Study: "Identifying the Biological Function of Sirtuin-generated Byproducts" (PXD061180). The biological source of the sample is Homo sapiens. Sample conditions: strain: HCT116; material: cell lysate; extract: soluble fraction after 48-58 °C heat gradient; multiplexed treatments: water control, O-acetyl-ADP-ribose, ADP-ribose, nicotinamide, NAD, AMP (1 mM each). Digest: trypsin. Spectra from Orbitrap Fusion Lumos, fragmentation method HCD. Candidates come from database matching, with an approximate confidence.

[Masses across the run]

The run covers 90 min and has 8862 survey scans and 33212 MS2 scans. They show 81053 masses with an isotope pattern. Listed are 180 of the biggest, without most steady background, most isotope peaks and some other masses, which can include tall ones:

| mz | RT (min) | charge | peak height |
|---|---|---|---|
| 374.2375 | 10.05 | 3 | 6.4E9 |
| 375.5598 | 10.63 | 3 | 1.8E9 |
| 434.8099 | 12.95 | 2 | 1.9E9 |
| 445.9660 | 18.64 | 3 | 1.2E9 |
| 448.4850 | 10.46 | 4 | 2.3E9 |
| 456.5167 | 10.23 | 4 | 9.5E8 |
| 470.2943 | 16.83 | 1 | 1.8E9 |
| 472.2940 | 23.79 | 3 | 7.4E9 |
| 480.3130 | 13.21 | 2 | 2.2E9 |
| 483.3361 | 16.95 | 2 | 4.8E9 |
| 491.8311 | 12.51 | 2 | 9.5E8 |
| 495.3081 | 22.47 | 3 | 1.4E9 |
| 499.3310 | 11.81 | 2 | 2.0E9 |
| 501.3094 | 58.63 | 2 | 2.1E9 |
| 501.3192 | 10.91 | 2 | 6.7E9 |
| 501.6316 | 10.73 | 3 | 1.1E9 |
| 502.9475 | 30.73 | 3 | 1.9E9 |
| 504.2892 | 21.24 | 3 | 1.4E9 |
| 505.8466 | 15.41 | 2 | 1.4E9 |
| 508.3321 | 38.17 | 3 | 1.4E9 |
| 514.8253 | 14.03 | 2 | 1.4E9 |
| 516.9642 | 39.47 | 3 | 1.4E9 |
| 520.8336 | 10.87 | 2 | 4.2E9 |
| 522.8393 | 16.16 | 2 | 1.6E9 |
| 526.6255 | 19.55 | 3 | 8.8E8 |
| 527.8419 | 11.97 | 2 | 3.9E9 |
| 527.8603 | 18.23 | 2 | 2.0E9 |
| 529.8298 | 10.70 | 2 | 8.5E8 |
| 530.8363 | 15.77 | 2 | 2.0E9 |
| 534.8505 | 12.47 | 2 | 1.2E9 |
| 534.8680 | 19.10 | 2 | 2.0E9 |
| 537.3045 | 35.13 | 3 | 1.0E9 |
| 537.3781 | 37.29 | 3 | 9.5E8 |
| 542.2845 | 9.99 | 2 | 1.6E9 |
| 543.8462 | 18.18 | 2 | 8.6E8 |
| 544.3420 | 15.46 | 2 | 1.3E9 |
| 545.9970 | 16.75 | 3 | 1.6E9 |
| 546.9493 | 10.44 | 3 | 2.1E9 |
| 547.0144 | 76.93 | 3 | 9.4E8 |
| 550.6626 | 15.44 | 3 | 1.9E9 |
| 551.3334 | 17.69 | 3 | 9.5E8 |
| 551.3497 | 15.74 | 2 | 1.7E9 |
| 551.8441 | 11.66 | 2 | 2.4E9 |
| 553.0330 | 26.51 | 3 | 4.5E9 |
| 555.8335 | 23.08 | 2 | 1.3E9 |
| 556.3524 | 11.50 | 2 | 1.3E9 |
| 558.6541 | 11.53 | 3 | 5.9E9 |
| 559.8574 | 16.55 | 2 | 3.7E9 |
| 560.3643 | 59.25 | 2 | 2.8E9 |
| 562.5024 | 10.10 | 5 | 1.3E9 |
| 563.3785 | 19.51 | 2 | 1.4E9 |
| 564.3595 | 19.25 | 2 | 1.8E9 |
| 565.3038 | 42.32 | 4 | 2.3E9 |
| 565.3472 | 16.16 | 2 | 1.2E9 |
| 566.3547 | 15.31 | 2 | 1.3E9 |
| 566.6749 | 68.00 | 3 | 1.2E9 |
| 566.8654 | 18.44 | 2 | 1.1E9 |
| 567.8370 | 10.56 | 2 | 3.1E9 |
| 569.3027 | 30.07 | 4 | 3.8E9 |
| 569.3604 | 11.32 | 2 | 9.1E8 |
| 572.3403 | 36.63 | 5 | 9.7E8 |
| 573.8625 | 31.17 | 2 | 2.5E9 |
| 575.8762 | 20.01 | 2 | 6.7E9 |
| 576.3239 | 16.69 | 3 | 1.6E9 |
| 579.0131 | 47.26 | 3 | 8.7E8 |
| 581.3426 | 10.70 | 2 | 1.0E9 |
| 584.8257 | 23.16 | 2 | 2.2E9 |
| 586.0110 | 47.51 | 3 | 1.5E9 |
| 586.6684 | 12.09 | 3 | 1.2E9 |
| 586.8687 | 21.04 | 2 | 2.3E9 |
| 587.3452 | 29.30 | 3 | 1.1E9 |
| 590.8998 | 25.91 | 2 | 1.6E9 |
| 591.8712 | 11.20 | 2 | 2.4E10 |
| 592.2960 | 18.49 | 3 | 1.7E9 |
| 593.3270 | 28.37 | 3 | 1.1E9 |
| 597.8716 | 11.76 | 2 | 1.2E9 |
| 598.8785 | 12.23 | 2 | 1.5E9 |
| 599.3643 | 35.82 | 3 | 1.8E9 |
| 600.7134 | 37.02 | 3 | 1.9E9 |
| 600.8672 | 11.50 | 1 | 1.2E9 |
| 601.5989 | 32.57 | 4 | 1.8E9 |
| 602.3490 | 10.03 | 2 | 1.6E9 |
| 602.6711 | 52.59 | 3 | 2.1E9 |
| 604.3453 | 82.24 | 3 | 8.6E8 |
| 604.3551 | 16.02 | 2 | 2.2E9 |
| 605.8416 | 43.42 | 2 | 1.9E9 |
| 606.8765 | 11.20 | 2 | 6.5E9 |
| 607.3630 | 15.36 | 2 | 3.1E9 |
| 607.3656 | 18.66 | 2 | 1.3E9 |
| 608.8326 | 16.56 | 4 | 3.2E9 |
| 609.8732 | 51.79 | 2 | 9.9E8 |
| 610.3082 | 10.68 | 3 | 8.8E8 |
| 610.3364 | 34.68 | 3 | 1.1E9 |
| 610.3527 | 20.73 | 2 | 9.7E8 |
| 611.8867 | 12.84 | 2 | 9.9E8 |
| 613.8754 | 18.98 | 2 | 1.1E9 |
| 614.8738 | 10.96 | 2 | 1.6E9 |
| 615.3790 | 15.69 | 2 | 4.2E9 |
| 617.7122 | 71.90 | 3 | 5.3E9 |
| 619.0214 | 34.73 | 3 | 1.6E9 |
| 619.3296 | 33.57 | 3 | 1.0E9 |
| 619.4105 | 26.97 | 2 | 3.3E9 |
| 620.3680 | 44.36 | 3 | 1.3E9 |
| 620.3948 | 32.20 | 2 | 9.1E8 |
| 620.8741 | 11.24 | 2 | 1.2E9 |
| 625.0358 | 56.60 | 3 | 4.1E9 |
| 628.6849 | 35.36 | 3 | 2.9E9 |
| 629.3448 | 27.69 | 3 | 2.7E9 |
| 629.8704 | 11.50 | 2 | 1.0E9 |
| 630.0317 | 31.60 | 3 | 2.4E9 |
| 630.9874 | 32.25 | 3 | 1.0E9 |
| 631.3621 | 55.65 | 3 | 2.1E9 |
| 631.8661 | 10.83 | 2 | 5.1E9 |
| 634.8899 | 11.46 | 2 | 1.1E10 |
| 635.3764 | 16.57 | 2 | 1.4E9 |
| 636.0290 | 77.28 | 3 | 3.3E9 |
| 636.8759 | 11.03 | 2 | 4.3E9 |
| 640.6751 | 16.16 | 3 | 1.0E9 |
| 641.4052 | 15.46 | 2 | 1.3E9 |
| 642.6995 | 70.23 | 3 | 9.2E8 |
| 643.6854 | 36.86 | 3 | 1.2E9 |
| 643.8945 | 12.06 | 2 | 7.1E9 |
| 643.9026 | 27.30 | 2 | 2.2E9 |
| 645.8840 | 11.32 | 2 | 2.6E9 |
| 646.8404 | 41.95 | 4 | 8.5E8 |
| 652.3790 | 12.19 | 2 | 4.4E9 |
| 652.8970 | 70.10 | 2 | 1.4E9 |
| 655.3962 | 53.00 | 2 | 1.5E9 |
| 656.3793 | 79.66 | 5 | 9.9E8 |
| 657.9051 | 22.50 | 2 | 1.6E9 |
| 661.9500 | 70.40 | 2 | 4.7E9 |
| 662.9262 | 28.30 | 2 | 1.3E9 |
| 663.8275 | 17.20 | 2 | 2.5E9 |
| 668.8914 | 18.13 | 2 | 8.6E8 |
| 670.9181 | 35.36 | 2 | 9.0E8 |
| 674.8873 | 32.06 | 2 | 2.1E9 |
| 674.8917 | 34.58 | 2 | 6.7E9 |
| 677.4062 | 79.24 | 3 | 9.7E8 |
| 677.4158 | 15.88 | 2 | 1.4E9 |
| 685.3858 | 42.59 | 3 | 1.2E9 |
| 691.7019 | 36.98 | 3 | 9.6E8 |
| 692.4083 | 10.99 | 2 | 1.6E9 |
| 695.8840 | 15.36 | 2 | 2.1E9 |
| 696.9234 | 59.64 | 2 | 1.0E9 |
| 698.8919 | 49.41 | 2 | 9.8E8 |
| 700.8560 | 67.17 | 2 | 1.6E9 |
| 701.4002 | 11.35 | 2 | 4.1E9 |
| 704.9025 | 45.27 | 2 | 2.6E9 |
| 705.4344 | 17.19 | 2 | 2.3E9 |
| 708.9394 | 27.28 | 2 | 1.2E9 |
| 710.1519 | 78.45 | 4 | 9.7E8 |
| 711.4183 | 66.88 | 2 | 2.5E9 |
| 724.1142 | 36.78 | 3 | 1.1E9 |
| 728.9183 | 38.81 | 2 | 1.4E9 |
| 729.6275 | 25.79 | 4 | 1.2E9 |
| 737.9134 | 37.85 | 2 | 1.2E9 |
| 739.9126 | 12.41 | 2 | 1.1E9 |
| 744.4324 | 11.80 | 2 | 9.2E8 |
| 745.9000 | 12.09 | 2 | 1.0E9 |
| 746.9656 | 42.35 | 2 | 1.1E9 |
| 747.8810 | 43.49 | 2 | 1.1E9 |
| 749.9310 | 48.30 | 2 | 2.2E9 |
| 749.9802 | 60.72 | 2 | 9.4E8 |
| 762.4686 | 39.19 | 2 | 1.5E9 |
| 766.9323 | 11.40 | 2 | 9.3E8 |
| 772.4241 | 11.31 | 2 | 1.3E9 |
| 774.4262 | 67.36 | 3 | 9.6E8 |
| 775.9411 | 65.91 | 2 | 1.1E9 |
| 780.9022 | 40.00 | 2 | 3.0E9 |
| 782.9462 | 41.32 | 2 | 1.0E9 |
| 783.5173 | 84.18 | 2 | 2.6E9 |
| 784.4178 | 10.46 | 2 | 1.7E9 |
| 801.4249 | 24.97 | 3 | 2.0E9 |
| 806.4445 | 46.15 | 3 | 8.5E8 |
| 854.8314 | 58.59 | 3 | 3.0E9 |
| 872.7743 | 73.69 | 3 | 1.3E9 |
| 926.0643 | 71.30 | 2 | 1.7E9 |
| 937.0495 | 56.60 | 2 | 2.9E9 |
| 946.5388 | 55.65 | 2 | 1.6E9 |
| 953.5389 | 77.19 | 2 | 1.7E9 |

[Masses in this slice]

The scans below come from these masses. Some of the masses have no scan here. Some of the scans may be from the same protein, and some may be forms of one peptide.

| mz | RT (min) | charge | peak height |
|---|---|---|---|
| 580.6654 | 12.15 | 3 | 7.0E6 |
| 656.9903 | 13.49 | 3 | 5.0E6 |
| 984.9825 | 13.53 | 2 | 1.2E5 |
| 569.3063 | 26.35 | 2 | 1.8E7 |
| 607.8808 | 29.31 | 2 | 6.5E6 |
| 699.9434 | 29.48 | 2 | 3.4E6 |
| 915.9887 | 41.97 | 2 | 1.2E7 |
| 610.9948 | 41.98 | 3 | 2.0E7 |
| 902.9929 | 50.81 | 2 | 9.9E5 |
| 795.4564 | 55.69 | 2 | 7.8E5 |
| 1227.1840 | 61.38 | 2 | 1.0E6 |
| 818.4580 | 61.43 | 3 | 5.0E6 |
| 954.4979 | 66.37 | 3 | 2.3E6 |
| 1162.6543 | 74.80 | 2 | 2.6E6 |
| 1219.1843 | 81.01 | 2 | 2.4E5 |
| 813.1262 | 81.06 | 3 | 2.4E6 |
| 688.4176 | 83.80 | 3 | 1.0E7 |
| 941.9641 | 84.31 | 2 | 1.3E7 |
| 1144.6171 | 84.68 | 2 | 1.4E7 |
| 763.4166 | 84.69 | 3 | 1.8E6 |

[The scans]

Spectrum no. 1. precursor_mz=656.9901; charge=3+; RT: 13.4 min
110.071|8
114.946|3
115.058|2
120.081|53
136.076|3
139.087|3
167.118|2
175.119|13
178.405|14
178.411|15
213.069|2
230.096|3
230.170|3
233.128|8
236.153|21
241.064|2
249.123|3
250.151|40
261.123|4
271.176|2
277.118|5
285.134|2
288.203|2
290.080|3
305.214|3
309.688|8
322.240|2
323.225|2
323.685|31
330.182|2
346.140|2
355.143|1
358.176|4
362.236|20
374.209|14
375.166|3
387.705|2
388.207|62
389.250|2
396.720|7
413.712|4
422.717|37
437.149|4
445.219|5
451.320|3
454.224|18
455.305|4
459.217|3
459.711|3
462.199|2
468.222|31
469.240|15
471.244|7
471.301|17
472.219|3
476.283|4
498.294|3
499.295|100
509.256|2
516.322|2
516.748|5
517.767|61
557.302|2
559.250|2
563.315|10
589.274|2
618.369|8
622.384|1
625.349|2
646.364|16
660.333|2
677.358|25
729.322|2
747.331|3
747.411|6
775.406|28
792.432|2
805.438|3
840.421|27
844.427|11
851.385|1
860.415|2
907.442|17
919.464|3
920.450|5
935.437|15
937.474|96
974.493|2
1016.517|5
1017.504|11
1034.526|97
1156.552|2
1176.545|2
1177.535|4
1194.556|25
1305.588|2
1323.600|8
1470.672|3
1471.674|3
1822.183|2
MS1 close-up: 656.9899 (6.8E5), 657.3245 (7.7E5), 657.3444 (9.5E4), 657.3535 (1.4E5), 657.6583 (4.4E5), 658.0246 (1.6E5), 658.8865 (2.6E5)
Peptide call: (tmtpro)-GHFEC(cam)PPYNSSTIR (almost certain)
Protein: Lariat debranching enzyme (DBR1, Q9UK59)
Peak annotations: 110.07 is H immonium, 120.08 is F immonium, 136.08 is Y immonium, 175.12 is y1, 233.13 is PY-CO internal, 249.12 is FE-CO internal, 250.15 is b2++, 261.12 is PY internal, 271.18 is y2-NH3, 277.12 is FE internal, 285.13 is HF internal, 288.20 is y2, 290.08 is EC(cam) internal, 305.21 is whole tag, 323.69 is b3++, 355.14 is C(cam)PP internal, 358.18 is PPY internal, 362.24 is b1, 375.17 is PYN internal, 388.21 is b4++, 389.25 is y3, 437.15 is FEC(cam) internal, 459.22 is b5-H2O++, 462.20 is PYNS internal, 468.22 is b5++, 469.24 is y8++, 471.30 is a2, 472.22 is PPYN internal, 476.28 is y4, 499.30 is b2, 509.26 is y9-NH3++, 516.75 is b6++, 517.77 is y9++, 559.25 is PPYNS internal, 563.32 is y5, 589.27 is y10-NH3++, 618.37 is a3, 646.36 is b3, 660.33 is y6-NH3, 677.36 is y6, 747.41 is a4, 775.41 is b4, 840.42 is y7, 907.44 is a5, 919.46 is y8-H2O, 920.45 is y8-NH3, 935.44 is b5, 937.47 is y8, 1016.52 is y9-H2O, 1017.50 is y9-NH3, 1034.53 is y9, 1176.55 is y10-H2O, 1177.54 is y10-NH3, 1194.56 is y10, 1305.59 is y11-H2O, 1323.60 is y11, 1470.67 is y12, 1471.67 is y12 M+1

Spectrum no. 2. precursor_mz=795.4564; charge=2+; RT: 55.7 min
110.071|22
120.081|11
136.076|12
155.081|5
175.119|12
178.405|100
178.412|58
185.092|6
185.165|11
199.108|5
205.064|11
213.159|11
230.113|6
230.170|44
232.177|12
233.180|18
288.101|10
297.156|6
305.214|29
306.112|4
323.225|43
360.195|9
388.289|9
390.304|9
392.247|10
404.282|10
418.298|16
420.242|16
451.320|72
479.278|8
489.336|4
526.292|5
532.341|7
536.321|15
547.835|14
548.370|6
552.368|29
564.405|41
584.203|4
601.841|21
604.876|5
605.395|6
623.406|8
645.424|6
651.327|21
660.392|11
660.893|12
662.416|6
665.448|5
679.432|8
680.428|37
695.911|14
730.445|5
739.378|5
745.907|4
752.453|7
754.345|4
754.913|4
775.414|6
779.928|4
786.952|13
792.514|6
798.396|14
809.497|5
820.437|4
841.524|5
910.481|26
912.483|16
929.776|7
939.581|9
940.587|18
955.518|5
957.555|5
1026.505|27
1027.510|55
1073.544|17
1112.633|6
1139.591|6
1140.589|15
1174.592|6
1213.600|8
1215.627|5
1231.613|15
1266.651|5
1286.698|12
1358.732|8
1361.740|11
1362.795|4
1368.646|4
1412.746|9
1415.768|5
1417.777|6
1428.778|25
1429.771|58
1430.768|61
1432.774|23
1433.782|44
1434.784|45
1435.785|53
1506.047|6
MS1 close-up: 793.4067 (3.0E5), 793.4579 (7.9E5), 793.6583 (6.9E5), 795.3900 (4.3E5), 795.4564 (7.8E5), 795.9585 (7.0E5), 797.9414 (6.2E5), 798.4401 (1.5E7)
Peptide call: (tmtpro)-SSGDFLDLK(tmtpro) (almost certain)
Protein: Jupiter microtubule associated homolog 1 (JPT1, Q9UK76)
Peak annotations: 120.08 is F immonium, 305.21 is whole tag, 392.25 is b1, 451.32 is y1, 479.28 is b2, 564.41 is y2, 651.33 is b4, 679.43 is y3, 792.51 is y4, 798.40 is b5, 939.58 is y5, 1026.51 is b7, 1139.59 is b8

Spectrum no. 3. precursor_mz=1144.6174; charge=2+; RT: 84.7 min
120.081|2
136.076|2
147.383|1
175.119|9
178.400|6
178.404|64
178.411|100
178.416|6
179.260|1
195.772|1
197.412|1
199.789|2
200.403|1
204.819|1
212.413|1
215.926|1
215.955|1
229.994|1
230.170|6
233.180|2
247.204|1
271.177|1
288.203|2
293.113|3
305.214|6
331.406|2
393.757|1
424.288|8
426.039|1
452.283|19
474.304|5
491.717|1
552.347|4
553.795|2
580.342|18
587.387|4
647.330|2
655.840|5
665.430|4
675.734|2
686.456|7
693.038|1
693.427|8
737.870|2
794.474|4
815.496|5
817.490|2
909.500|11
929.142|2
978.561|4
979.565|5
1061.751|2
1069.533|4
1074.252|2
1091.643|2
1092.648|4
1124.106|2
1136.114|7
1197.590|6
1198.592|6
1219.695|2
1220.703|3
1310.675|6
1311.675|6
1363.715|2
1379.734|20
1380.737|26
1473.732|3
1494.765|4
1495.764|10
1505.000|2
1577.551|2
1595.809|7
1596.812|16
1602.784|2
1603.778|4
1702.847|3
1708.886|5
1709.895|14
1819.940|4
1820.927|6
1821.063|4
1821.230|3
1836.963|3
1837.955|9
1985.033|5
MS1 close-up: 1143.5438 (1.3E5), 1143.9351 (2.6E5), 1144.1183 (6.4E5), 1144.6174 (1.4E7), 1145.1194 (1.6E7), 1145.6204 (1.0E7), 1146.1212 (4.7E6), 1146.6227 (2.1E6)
Peptide call: (tmtpro)-FQLTDC(cam)QIYEVLSVIR (almost certain)
Protein: Dihydropyrimidinase-related protein 2 (DPYSL2, Q16555)
Peak annotations: 120.08 is F immonium, 136.08 is Y immonium, 175.12 is y1, 271.18 is y2-NH3, 288.20 is y2, 305.21 is whole tag, 424.29 is a1, 452.28 is b1, 474.30 is y4, 552.35 is a2, 580.34 is b2, 587.39 is y5, 665.43 is a3, 686.46 is y6, 693.43 is b3, 794.47 is b4, 815.50 is y7, 909.50 is b5, 978.56 is y8, 979.57 is y8 M+1, 1069.53 is b6, 1091.64 is y9, 1136.11 is parent-NH3++, 1197.59 is b7, 1198.59 is b7 M+1, 1219.70 is y10, 1220.70 is y10 M+1, 1310.68 is b8, 1311.68 is b8 M+1, 1379.73 is y11, 1380.74 is y11 M+1, 1473.73 is b9, 1494.77 is y12, 1595.81 is y13, 1602.78 is b10, 1708.89 is y14, 1819.94 is y15-NH3, 1836.96 is y15

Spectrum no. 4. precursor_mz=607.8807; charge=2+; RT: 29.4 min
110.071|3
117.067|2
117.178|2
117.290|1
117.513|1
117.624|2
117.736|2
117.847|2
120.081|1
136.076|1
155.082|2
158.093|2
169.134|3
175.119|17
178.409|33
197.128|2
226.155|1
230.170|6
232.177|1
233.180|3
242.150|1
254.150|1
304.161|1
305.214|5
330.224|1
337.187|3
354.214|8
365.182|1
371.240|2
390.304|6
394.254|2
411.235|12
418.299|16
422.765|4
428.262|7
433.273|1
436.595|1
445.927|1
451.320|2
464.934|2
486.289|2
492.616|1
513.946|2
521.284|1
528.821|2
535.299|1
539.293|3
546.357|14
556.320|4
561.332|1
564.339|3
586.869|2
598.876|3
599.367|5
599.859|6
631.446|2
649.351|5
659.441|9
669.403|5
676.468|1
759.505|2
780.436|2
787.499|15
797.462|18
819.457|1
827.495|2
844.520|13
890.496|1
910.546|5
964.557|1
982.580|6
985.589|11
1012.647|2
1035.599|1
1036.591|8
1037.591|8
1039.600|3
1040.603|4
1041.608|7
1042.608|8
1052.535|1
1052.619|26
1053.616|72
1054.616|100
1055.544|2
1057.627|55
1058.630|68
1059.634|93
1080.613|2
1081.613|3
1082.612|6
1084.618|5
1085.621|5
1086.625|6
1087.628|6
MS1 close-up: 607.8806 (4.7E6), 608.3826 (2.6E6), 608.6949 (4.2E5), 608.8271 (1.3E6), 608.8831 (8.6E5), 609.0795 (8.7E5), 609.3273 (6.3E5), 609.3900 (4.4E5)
Peptide call: (tmtpro)-IQLQGPVR (almost certain)
Protein: TATA box-binding protein-associated factor RNA polymerase I subunit C (TAF1C, Q15572)
Peak annotations: 158.09 is y1-NH3, 175.12 is y1, 254.15 is GPV internal, 305.21 is whole tag, 354.21 is y3-NH3, 371.24 is y3, 390.30 is a1, 411.24 is y4-NH3, 418.30 is b1, 428.26 is y4, 539.29 is y5-NH3, 546.36 is b2, 556.32 is y5, 598.88 is parent-H2O++, 599.37 is parent-NH3++, 631.45 is a3, 659.44 is b3, 669.40 is y6, 759.51 is a4, 780.44 is y7-NH3, 787.50 is b4, 797.46 is y7, 827.50 is b5-NH3, 844.52 is b5

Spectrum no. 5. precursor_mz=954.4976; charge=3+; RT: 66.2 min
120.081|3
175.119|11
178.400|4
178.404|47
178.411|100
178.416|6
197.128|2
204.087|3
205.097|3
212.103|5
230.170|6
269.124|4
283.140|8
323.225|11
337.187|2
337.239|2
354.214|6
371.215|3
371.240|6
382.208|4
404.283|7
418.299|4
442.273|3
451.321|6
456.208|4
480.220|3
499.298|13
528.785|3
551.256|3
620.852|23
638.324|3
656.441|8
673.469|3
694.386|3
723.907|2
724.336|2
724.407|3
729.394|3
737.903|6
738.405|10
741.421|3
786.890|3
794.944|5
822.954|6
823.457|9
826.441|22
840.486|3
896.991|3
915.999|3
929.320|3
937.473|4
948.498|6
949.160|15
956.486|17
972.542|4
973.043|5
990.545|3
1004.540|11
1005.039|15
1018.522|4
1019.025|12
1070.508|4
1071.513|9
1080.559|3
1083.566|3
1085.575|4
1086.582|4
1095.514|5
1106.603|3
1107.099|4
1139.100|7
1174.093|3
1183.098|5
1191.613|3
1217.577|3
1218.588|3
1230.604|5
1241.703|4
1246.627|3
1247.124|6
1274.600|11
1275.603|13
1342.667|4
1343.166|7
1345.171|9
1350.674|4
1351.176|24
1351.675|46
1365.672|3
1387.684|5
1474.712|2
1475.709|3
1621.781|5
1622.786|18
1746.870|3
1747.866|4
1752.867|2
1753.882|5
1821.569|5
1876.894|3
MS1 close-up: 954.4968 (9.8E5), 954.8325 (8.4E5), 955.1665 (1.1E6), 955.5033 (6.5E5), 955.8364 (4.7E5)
Peptide call: (tmtpro)-VLRPPGGGSN(deam)FSLGFDEPTEQPVR (highly likely)
Protein: Jupiter microtubule associated homolog 1 (JPT1, Q9UK76)
Peak annotations: 120.08 is F immonium, 175.12 is y1, 212.10 is PGG internal, 269.12 is PGGG internal, 337.24 is b3++, 354.21 is y3-NH3, 371.24 is y3, 404.28 is b1, 456.21 is PTEQ internal, 499.30 is y4, 620.85 is b10++, 656.44 is b3-NH3, 673.47 is b3, 694.39 is b11++, 729.39 is y6, 737.90 is b12++, 822.95 is b14++, 823.46 is b14++ M+1, 826.44 is y7, 937.47 is y8-H2O, 948.50 is parent-H2O+++, 1018.52 is b17++, 1070.51 is y9, 1217.58 is y10, 1218.59 is y10 M+1, 1274.60 is y11, 1275.60 is y11 M+1, 1387.68 is y12, 1474.71 is y13, 1475.71 is y13 M+1, 1621.78 is y14

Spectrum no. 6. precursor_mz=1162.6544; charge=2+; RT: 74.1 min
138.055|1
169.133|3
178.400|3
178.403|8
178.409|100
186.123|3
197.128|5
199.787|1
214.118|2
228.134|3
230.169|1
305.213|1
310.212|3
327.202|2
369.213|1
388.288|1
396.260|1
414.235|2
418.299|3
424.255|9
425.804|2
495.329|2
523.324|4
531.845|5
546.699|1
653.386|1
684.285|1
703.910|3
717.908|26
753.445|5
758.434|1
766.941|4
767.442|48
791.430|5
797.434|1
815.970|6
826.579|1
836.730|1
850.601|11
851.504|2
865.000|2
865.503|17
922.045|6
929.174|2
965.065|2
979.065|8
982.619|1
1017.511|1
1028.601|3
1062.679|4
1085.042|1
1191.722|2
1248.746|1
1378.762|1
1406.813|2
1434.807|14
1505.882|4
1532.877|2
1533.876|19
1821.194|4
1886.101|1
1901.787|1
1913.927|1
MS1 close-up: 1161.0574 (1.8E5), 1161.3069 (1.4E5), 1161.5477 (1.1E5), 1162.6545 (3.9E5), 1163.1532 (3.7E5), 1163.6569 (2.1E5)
Peptide call: (tmtpro)-LK(tmtpro)PDEGGEVPVLNVSY (almost certain)
Protein: ATP-binding cassette sub-family E member 1 (ABCE1, P61221)
Peak annotations: 169.13 is VP-CO internal, 186.12 is NV-CO internal, 197.13 is VP internal, 214.12 is NV internal, 228.13 is LN internal, 305.21 is whole tag, 310.21 is PVL internal, 327.20 is VLN internal, 414.24 is LNVS internal, 418.30 is b1, 424.26 is PVLN internal, 523.32 is PVLNV internal, 717.91 is b8++, 758.43 is b9-H2O++, 767.44 is b9++, 791.43 is y7, 815.97 is b10++, 850.60 is b2, 865.50 is b11++, 922.05 is b12++, 979.07 is b13++, 1028.60 is b14++, 1062.68 is b4, 1191.72 is b5, 1248.75 is b6, 1406.81 is a8, 1434.81 is b8, 1505.88 is a9, 1533.88 is b9

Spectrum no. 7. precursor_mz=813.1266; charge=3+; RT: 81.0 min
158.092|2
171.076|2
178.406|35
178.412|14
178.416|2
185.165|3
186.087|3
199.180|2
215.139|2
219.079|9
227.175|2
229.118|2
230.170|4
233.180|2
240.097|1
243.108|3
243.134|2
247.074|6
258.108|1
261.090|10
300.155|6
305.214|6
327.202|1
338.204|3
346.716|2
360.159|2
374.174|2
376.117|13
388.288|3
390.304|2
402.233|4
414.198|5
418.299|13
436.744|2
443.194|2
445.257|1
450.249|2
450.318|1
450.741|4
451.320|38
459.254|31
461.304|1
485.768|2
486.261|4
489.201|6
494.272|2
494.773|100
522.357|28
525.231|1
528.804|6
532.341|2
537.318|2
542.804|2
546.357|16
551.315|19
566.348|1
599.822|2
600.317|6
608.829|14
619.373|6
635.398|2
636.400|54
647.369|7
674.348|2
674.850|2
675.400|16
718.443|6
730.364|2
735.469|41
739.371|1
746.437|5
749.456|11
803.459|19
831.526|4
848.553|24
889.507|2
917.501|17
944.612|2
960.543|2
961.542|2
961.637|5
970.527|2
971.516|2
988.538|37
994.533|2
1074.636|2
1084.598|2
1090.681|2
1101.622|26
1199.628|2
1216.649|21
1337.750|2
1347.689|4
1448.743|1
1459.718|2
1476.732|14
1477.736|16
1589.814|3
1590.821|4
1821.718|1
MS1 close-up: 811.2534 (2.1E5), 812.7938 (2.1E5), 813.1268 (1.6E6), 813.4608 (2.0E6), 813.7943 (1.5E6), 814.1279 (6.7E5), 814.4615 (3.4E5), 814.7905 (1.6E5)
Peptide call: (tmtpro)-LQEQNAIDMEIIVNAK(tmtpro) (almost certain)
Protein: UTP--glucose-1-phosphate uridylyltransferase (UGP2, Q16851)
Peak annotations: 158.09 is NA-CO internal, 186.09 is NA internal, 199.18 is II-CO internal, 215.14 is EI-CO internal, 219.08 is DM-CO internal, 227.18 is II internal, 229.12 is ID internal, 240.10 is QE-H2O internal, 243.11 is QN internal, 243.13 is EI internal, 247.07 is DM internal, 258.11 is QE internal, 261.09 is ME internal, 300.16 is AID internal, 305.21 is whole tag, 327.20 is IVN internal, 360.16 is IDM internal, 374.17 is MEI internal, 376.12 is DME internal, 390.30 is a1, 414.20 is NAID internal, 418.30 is b1, 451.32 is y1, 489.20 is IDME internal, 522.36 is y2, 546.36 is b2, 619.37 is y3-NH3, 636.40 is y3, 675.40 is b3, 718.44 is y4-NH3, 735.47 is y4, 803.46 is b4, 831.53 is y5-NH3, 848.55 is y5, 889.51 is a5, 917.50 is b5, 944.61 is y6-NH3, 960.54 is a6, 961.54 is a6 M+1, 961.64 is y6, 970.53 is b6-H2O, 971.52 is b6-NH3, 988.54 is b6, 1084.60 is b7-NH3, 1090.68 is y7, 1101.62 is b7, 1199.63 is b8-NH3, 1216.65 is b8, 1347.69 is b9, 1448.74 is a10, 1459.72 is b10-NH3, 1476.73 is b10, 1477.74 is b10 M+1, 1589.81 is b11, 1590.82 is b11 M+1

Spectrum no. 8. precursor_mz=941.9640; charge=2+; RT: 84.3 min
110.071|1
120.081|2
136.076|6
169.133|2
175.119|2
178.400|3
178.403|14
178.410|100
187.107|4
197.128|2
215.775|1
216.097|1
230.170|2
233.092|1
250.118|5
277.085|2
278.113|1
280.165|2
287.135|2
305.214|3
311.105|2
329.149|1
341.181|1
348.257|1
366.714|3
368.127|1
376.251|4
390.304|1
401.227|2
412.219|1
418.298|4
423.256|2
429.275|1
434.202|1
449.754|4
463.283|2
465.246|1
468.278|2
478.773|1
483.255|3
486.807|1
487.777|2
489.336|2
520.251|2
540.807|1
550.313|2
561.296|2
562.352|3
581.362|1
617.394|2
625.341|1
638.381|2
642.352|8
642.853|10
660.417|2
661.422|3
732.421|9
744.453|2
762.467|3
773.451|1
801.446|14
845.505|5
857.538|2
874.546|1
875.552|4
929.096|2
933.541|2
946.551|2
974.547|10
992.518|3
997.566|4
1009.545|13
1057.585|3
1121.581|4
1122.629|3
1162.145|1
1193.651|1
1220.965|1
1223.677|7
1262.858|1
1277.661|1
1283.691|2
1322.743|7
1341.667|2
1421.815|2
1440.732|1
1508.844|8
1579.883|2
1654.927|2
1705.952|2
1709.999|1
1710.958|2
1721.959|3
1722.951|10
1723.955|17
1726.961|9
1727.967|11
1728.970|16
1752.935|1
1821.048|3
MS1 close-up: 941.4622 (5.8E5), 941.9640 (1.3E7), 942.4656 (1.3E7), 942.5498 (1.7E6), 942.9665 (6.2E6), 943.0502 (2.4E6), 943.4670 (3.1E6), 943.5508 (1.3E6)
Peptide call: (tmtpro)-IAQDLEM(ox)YGVNYF (highly likely)
Protein: Moesin (MSN, P26038) (or a close relative)
Peak annotations: 120.08 is F immonium, 136.08 is Y immonium, 305.21 is whole tag, 329.15 is y2, 390.30 is a1, 418.30 is b1, 489.34 is b2, 617.39 is b3, 732.42 is b4, 845.51 is b5, 946.55 is a6, 974.55 is b6, 1057.59 is b7-CH4SO, 1121.58 is b7, 1277.66 is b9-CH4SO, 1341.67 is b9, 1440.73 is b10

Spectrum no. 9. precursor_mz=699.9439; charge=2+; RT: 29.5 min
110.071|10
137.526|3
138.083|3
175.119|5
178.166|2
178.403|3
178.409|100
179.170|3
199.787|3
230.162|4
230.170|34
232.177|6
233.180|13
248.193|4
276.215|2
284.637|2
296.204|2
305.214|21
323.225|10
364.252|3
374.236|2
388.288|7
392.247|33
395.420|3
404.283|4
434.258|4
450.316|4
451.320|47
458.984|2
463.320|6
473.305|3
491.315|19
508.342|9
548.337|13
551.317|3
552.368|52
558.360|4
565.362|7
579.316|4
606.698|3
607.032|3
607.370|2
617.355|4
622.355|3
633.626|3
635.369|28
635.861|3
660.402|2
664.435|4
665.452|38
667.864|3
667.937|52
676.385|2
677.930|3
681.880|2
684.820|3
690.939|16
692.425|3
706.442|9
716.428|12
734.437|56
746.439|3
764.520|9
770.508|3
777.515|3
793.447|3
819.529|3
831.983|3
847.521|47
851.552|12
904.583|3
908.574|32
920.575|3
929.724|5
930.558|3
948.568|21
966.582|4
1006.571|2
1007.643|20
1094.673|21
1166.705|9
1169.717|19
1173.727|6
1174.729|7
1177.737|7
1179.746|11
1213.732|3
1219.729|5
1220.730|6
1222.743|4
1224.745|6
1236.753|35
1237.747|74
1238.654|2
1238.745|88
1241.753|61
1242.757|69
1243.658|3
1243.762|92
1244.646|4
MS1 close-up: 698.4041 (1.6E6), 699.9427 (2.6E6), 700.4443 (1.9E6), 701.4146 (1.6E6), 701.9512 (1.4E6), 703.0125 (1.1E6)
Peptide call: (tmtpro)-SVGSVITK(tmtpro) (almost certain)
Protein: Isoform 4 of Tumor protein D52 (TPD52, P55327-4) (or a close relative)
Peak annotations: 305.21 is whole tag, 364.25 is a1, 392.25 is b1, 451.32 is y1, 463.32 is a2, 473.31 is b2-H2O, 491.32 is b2, 548.34 is b3, 552.37 is y2, 607.37 is a4, 617.36 is b4-H2O, 635.37 is b4, 665.45 is y3, 690.94 is parent-H2O++, 706.44 is a5, 716.43 is b5-H2O, 734.44 is b5, 764.52 is y4, 819.53 is a6, 847.52 is b6, 851.55 is y5, 908.57 is y6, 920.58 is a7, 930.56 is b7-H2O, 948.57 is b7, 1007.64 is y7

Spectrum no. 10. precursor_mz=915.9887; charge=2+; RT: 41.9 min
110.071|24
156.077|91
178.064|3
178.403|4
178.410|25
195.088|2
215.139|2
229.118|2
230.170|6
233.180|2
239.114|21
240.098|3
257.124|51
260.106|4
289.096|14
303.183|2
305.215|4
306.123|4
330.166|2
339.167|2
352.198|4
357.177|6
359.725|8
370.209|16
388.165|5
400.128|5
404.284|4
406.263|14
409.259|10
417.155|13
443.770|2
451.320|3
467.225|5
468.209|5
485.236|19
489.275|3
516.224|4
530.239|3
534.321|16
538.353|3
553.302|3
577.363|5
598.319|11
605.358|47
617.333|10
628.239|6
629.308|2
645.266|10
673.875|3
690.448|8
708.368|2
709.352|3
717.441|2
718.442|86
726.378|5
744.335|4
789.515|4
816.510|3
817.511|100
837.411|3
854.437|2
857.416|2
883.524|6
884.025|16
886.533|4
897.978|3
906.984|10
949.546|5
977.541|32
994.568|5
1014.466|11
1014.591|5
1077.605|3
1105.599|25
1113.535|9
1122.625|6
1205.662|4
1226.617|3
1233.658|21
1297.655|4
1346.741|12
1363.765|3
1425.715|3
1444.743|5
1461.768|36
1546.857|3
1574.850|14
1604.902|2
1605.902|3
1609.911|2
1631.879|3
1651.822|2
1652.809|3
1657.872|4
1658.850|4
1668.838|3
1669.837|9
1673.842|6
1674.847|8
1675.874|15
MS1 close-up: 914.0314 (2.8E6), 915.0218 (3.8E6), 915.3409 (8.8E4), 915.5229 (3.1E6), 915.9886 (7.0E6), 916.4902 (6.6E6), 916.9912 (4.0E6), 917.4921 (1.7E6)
Peptide call: (tmtpro)-TQAIVC(cam)QQLDLTH (almost certain)
Protein: ATP-binding cassette sub-family E member 1 (ABCE1, P61221)
Peak annotations: 110.07 is H immonium, 156.08 is y1, 215.14 is LT internal, 229.12 is LD internal, 239.11 is y2-H2O, 257.12 is y2, 260.11 is VC(cam) internal, 289.10 is C(cam)Q internal, 305.22 is whole tag, 330.17 is DLT internal, 352.20 is y3-H2O, 357.18 is QLD internal, 370.21 is y3, 388.17 is VC(cam)Q internal, 406.26 is b1, 417.16 is C(cam)QQ internal, 467.23 is y4-H2O, 485.24 is y4, 516.22 is VC(cam)QQ internal, 530.24 is C(cam)QQL internal, 534.32 is b2, 577.36 is a3, 598.32 is y5, 605.36 is b3, 690.45 is a4, 708.37 is y6-H2O, 709.35 is y6-NH3, 718.44 is b4, 726.38 is y6, 789.52 is a5, 817.51 is b5, 837.41 is y7-NH3, 854.44 is y7, 906.98 is parent-H2O++, 949.55 is a6, 977.54 is b6, 1014.47 is y8, 1077.61 is a7, 1105.60 is b7, 1113.54 is y9, 1205.66 is a8, 1226.62 is y10, 1233.66 is b8, 1297.66 is y11, 1346.74 is b9, 1425.72 is y12, 1444.74 is b10-NH3, 1461.77 is b10, 1546.86 is a11, 1574.85 is b11

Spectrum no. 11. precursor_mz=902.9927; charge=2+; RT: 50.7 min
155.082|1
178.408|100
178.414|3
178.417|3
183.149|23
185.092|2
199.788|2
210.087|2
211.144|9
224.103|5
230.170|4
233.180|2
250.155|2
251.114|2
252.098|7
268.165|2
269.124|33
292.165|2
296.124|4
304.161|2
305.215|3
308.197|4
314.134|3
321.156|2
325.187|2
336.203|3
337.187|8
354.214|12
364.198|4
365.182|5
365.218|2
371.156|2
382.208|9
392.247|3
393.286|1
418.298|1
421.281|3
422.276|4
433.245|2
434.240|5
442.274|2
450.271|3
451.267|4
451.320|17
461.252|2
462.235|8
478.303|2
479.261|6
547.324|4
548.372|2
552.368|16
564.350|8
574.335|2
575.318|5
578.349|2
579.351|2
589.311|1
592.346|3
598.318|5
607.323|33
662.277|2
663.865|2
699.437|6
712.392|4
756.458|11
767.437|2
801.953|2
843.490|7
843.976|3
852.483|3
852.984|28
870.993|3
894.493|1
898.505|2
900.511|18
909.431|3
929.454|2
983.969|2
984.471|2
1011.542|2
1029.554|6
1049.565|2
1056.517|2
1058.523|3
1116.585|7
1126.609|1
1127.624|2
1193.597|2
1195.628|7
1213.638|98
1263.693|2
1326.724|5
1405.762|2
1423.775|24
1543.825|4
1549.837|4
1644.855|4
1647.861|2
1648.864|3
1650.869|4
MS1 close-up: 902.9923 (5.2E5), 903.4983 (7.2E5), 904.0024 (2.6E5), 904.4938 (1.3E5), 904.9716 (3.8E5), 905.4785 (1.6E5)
Peptide call: NGPLPIPSEGSGFTK(tmtpro) (almost certain)
Protein: Proteasome adapter and scaffold protein ECM29 (ECPAS, Q5VYK3)
Peak annotations: 155.08 is GP internal, 183.15 is PL-CO internal, 185.09 is PS internal, 211.14 is PL internal, 251.11 is b3-H2O, 252.10 is b3-NH3, 268.17 is GPL internal, 269.12 is b3, 296.12 is PSE-H2O internal, 305.22 is whole tag, 308.20 is PLP internal, 314.13 is PSE internal, 354.21 is a4, 364.20 is b4-H2O, 365.18 is b4-NH3, 365.22 is GPLP internal, 371.16 is PSEG internal, 382.21 is b4, 421.28 is PLPI internal, 451.27 is a5, 451.32 is y1, 461.25 is b5-H2O, 462.24 is b5-NH3, 479.26 is b5, 552.37 is y2, 564.35 is a6, 574.34 is b6-H2O, 575.32 is b6-NH3, 592.35 is b6, 598.32 is y9-H2O++, 607.32 is y9++, 663.87 is y10++, 699.44 is y3, 712.39 is y11++, 756.46 is y4, 843.49 is y5, 900.51 is y6, 1011.54 is y7-H2O, 1029.55 is y7, 1116.59 is y8, 1195.63 is y9-H2O, 1213.64 is y9, 1326.72 is y10, 1405.76 is y11-H2O, 1423.78 is y11

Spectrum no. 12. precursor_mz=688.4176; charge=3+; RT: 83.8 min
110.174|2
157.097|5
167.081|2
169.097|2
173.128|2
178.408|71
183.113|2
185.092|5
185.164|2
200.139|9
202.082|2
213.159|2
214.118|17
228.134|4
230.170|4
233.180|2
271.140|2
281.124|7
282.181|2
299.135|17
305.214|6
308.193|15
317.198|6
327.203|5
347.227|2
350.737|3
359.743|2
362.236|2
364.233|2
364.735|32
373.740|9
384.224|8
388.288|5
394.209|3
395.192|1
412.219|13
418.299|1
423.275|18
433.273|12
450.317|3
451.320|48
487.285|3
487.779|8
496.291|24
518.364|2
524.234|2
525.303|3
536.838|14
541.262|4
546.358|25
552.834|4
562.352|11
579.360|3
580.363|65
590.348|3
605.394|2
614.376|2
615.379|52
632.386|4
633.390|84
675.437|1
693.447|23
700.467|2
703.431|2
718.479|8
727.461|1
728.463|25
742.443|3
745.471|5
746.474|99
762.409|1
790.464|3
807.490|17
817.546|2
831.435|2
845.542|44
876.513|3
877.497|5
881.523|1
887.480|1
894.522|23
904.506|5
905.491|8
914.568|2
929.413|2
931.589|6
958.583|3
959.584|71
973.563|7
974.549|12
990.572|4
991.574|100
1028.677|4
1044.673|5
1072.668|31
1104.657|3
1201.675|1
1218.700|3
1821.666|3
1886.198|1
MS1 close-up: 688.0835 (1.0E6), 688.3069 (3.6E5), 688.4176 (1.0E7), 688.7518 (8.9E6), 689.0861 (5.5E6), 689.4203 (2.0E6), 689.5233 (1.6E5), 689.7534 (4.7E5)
Peptide call: (tmtpro)-GALSIVNLPSNLEK(tmtpro) (almost certain)
Protein: ATP-binding cassette sub-family E member 1 (ABCE1, P61221)
Peak annotations: 157.10 is PS-CO internal, 167.08 is PS-H2O internal, 185.09 is PS internal, 185.16 is IV-CO internal, 200.14 is NL-CO internal, 202.08 is SN internal, 213.16 is IV internal, 214.12 is VN internal, 228.13 is NL internal, 281.12 is PSN-H2O internal, 299.14 is PSN internal, 305.21 is whole tag, 327.20 is IVN internal, 347.23 is y3++, 362.24 is b1, 412.22 is NLPS internal, 433.27 is b2, 451.32 is y1, 487.29 is y6-H2O++, 487.78 is y6-NH3++, 496.29 is y6++, 518.36 is a3, 541.26 is PSNLE internal, 546.36 is b3, 552.83 is y7++, 562.35 is y2-H2O, 580.36 is y2, 605.39 is a4, 615.38 is b4-H2O, 633.39 is b4, 675.44 is y3-H2O, 693.45 is y3, 718.48 is a5, 728.46 is b5-H2O, 746.47 is b5, 790.46 is y4-NH3, 807.49 is y4, 817.55 is a6, 845.54 is b6, 876.51 is y5-H2O, 877.50 is y5-NH3, 894.52 is y5, 931.59 is a7, 959.58 is b7, 973.56 is y6-H2O, 974.55 is y6-NH3, 991.57 is y6, 1044.67 is a8, 1072.67 is b8, 1104.66 is y7, 1201.68 is y8-NH3, 1218.70 is y8

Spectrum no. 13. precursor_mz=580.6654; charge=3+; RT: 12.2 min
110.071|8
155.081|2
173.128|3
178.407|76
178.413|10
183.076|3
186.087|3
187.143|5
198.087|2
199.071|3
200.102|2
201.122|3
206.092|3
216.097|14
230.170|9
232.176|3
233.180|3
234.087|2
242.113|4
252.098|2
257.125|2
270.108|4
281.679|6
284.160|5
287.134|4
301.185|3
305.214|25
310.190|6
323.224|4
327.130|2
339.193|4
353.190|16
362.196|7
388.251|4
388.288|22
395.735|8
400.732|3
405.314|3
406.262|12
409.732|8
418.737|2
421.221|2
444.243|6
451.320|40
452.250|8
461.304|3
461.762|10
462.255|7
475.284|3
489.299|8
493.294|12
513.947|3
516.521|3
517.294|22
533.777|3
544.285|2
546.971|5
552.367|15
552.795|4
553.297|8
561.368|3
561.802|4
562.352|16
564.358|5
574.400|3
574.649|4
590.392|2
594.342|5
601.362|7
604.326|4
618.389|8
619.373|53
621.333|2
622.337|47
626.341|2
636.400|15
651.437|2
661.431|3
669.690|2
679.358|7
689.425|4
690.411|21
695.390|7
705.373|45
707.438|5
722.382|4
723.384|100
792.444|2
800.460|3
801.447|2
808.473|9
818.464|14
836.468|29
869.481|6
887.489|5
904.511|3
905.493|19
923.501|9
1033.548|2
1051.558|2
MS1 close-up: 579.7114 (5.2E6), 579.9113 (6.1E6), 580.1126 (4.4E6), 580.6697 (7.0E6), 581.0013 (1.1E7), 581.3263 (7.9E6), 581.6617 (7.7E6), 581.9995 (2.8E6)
Peptide call: no reliable match

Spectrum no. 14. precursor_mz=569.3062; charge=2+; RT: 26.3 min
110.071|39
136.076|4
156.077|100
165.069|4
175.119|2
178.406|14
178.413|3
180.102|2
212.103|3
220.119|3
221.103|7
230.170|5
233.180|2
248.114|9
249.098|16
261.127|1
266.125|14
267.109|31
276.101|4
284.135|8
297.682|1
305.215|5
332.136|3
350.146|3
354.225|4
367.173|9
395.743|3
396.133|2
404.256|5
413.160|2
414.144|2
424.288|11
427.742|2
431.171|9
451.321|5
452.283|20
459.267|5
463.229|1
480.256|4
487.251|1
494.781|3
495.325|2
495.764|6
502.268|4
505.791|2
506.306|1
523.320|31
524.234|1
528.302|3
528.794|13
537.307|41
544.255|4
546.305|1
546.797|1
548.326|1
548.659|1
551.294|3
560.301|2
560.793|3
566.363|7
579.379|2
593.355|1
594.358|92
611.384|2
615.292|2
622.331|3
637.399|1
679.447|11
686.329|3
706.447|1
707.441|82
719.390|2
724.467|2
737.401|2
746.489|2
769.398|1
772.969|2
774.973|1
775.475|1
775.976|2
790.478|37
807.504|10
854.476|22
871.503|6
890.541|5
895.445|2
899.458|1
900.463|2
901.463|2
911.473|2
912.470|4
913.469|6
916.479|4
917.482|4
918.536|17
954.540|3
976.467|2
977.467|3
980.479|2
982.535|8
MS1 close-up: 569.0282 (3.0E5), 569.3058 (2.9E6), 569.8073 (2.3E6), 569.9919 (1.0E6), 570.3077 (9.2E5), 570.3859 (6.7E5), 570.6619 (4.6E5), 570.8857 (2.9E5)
Peptide call: (tmtpro)-FAALM(ox)QH (almost certain)
Protein: Lariat debranching enzyme (DBR1, Q9UK59)
Peak annotations: 110.07 is H immonium, 156.08 is y1, 261.13 is LM(ox) internal, 266.13 is y2-H2O, 267.11 is y2-NH3, 276.10 is M(ox)Q internal, 284.14 is y2, 305.22 is whole tag, 367.17 is y3-CH4SO, 413.16 is y3-H2O, 414.14 is y3-NH3, 424.29 is a1, 431.17 is y3, 452.28 is b1, 480.26 is y4-CH4SO, 495.33 is a2, 523.32 is b2, 537.31 is parent-CH4SO++, 544.26 is y4, 551.29 is y5-CH4SO, 560.30 is parent-H2O++, 560.79 is parent-NH3++, 566.36 is a3, 594.36 is b3, 615.29 is y5, 622.33 is y6-CH4SO, 679.45 is a4, 686.33 is y6, 707.44 is b4, 790.48 is b5-CH4SO, 854.48 is b5, 918.54 is b6-CH4SO, 954.54 is a6, 982.54 is b6

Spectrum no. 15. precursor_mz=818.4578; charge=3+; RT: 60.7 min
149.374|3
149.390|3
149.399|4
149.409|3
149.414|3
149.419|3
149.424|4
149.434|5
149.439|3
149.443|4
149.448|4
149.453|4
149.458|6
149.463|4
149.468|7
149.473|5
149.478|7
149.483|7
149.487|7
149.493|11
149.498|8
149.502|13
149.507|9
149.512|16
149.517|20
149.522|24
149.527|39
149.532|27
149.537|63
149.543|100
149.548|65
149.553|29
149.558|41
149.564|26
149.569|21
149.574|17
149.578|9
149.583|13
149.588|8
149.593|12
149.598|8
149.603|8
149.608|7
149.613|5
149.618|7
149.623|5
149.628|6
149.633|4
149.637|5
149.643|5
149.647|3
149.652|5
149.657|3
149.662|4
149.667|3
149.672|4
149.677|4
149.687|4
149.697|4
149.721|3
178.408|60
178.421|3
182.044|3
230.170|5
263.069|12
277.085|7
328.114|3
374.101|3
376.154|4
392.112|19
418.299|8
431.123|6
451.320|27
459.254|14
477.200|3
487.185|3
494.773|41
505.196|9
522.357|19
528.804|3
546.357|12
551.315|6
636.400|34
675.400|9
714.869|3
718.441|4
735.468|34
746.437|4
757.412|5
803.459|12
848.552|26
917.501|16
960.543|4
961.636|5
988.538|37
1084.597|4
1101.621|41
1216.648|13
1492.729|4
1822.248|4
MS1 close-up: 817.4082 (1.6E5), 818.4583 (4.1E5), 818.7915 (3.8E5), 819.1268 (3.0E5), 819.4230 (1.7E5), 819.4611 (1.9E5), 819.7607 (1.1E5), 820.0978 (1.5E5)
Compared with scan 7, this peptide measures about 15.99 Da heavier. Shared peaks include scan 7's b7, b8, y1, y2, y3, y4, y5 and y6. Shifted by that mass: that scan's b10 to 1492.73.
Peptide call: (tmtpro)-LQEQNAIDM(ox)EIIVNAK(tmtpro) (almost certain)
Protein: UTP--glucose-1-phosphate uridylyltransferase (UGP2, Q16851)
Peak annotations: 374.10 is DM(ox)E-H2O internal, 376.15 is IDM(ox) internal, 392.11 is DM(ox)E internal, 418.30 is b1, 451.32 is y1, 505.20 is IDM(ox)E internal, 522.36 is y2, 546.36 is b2, 636.40 is y3, 675.40 is b3, 718.44 is y4-NH3, 735.47 is y4, 803.46 is b4, 848.55 is y5, 917.50 is b5, 960.54 is a6, 961.64 is y6, 988.54 is b6, 1084.60 is b7-NH3, 1101.62 is b7, 1216.65 is b8, 1492.73 is b10

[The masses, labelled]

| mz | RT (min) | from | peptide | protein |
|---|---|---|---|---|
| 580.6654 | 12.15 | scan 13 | unknown | - |
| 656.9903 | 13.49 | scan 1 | (tmtpro)-GHFEC(cam)PPYNSSTIR | DBR1 |
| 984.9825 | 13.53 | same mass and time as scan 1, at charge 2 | (tmtpro)-GHFEC(cam)PPYNSSTIR | DBR1 |
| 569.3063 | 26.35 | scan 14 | (tmtpro)-FAALM(ox)QH | DBR1 |
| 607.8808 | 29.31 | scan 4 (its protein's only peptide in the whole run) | (tmtpro)-IQLQGPVR | TAF1C (rests on one peptide) |
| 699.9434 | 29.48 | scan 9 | (tmtpro)-SVGSVITK(tmtpro) | TPD52 (or a close relative) |
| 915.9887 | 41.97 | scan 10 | (tmtpro)-TQAIVC(cam)QQLDLTH | ABCE1 |
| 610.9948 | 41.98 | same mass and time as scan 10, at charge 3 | (tmtpro)-TQAIVC(cam)QQLDLTH | ABCE1 |
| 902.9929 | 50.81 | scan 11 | NGPLPIPSEGSGFTK(tmtpro) | ECPAS |
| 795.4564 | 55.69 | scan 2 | (tmtpro)-SSGDFLDLK(tmtpro) | JPT1 |
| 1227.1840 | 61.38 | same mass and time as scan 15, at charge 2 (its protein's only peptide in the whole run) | (tmtpro)-LQEQNAIDM(ox)EIIVNAK(tmtpro) | UGP2 (rests on one peptide) |
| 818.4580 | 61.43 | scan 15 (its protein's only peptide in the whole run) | (tmtpro)-LQEQNAIDM(ox)EIIVNAK(tmtpro) | UGP2 (rests on one peptide) |
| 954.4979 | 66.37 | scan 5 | (tmtpro)-VLRPPGGGSN(deam)FSLGFDEPTEQPVR | JPT1 |
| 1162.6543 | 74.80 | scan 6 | (tmtpro)-LK(tmtpro)PDEGGEVPVLNVSY | ABCE1 |
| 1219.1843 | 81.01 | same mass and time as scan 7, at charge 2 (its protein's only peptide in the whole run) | (tmtpro)-LQEQNAIDMEIIVNAK(tmtpro) | UGP2 (rests on one peptide) |
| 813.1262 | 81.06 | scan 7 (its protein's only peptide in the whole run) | (tmtpro)-LQEQNAIDMEIIVNAK(tmtpro) | UGP2 (rests on one peptide) |
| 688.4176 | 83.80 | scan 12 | (tmtpro)-GALSIVNLPSNLEK(tmtpro) | ABCE1 |
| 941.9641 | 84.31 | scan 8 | (tmtpro)-IAQDLEM(ox)YGVNYF | MSN (or a close relative) |
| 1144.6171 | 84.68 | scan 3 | (tmtpro)-FQLTDC(cam)QIYEVLSVIR | DPYSL2 |
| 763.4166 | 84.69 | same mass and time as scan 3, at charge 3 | (tmtpro)-FQLTDC(cam)QIYEVLSVIR | DPYSL2 |

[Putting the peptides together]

- Scans 1 and 14: 2 peptides of Lariat debranching enzyme (DBR1, Q9UK59). These scans cover residues 135-148 and 231-237 of its 544 residues.
- Scans 2 and 5: 2 peptides of Jupiter microtubule associated homolog 1 (JPT1, Q9UK76). These scans cover residues 20-43 and 91-99 of its 154 residues.
- Scans 6, 10 and 12: 3 peptides of ATP-binding cassette sub-family E member 1 (ABCE1, P61221). These scans cover residues 68-81, 196-208 and 396-411 of its 599 residues.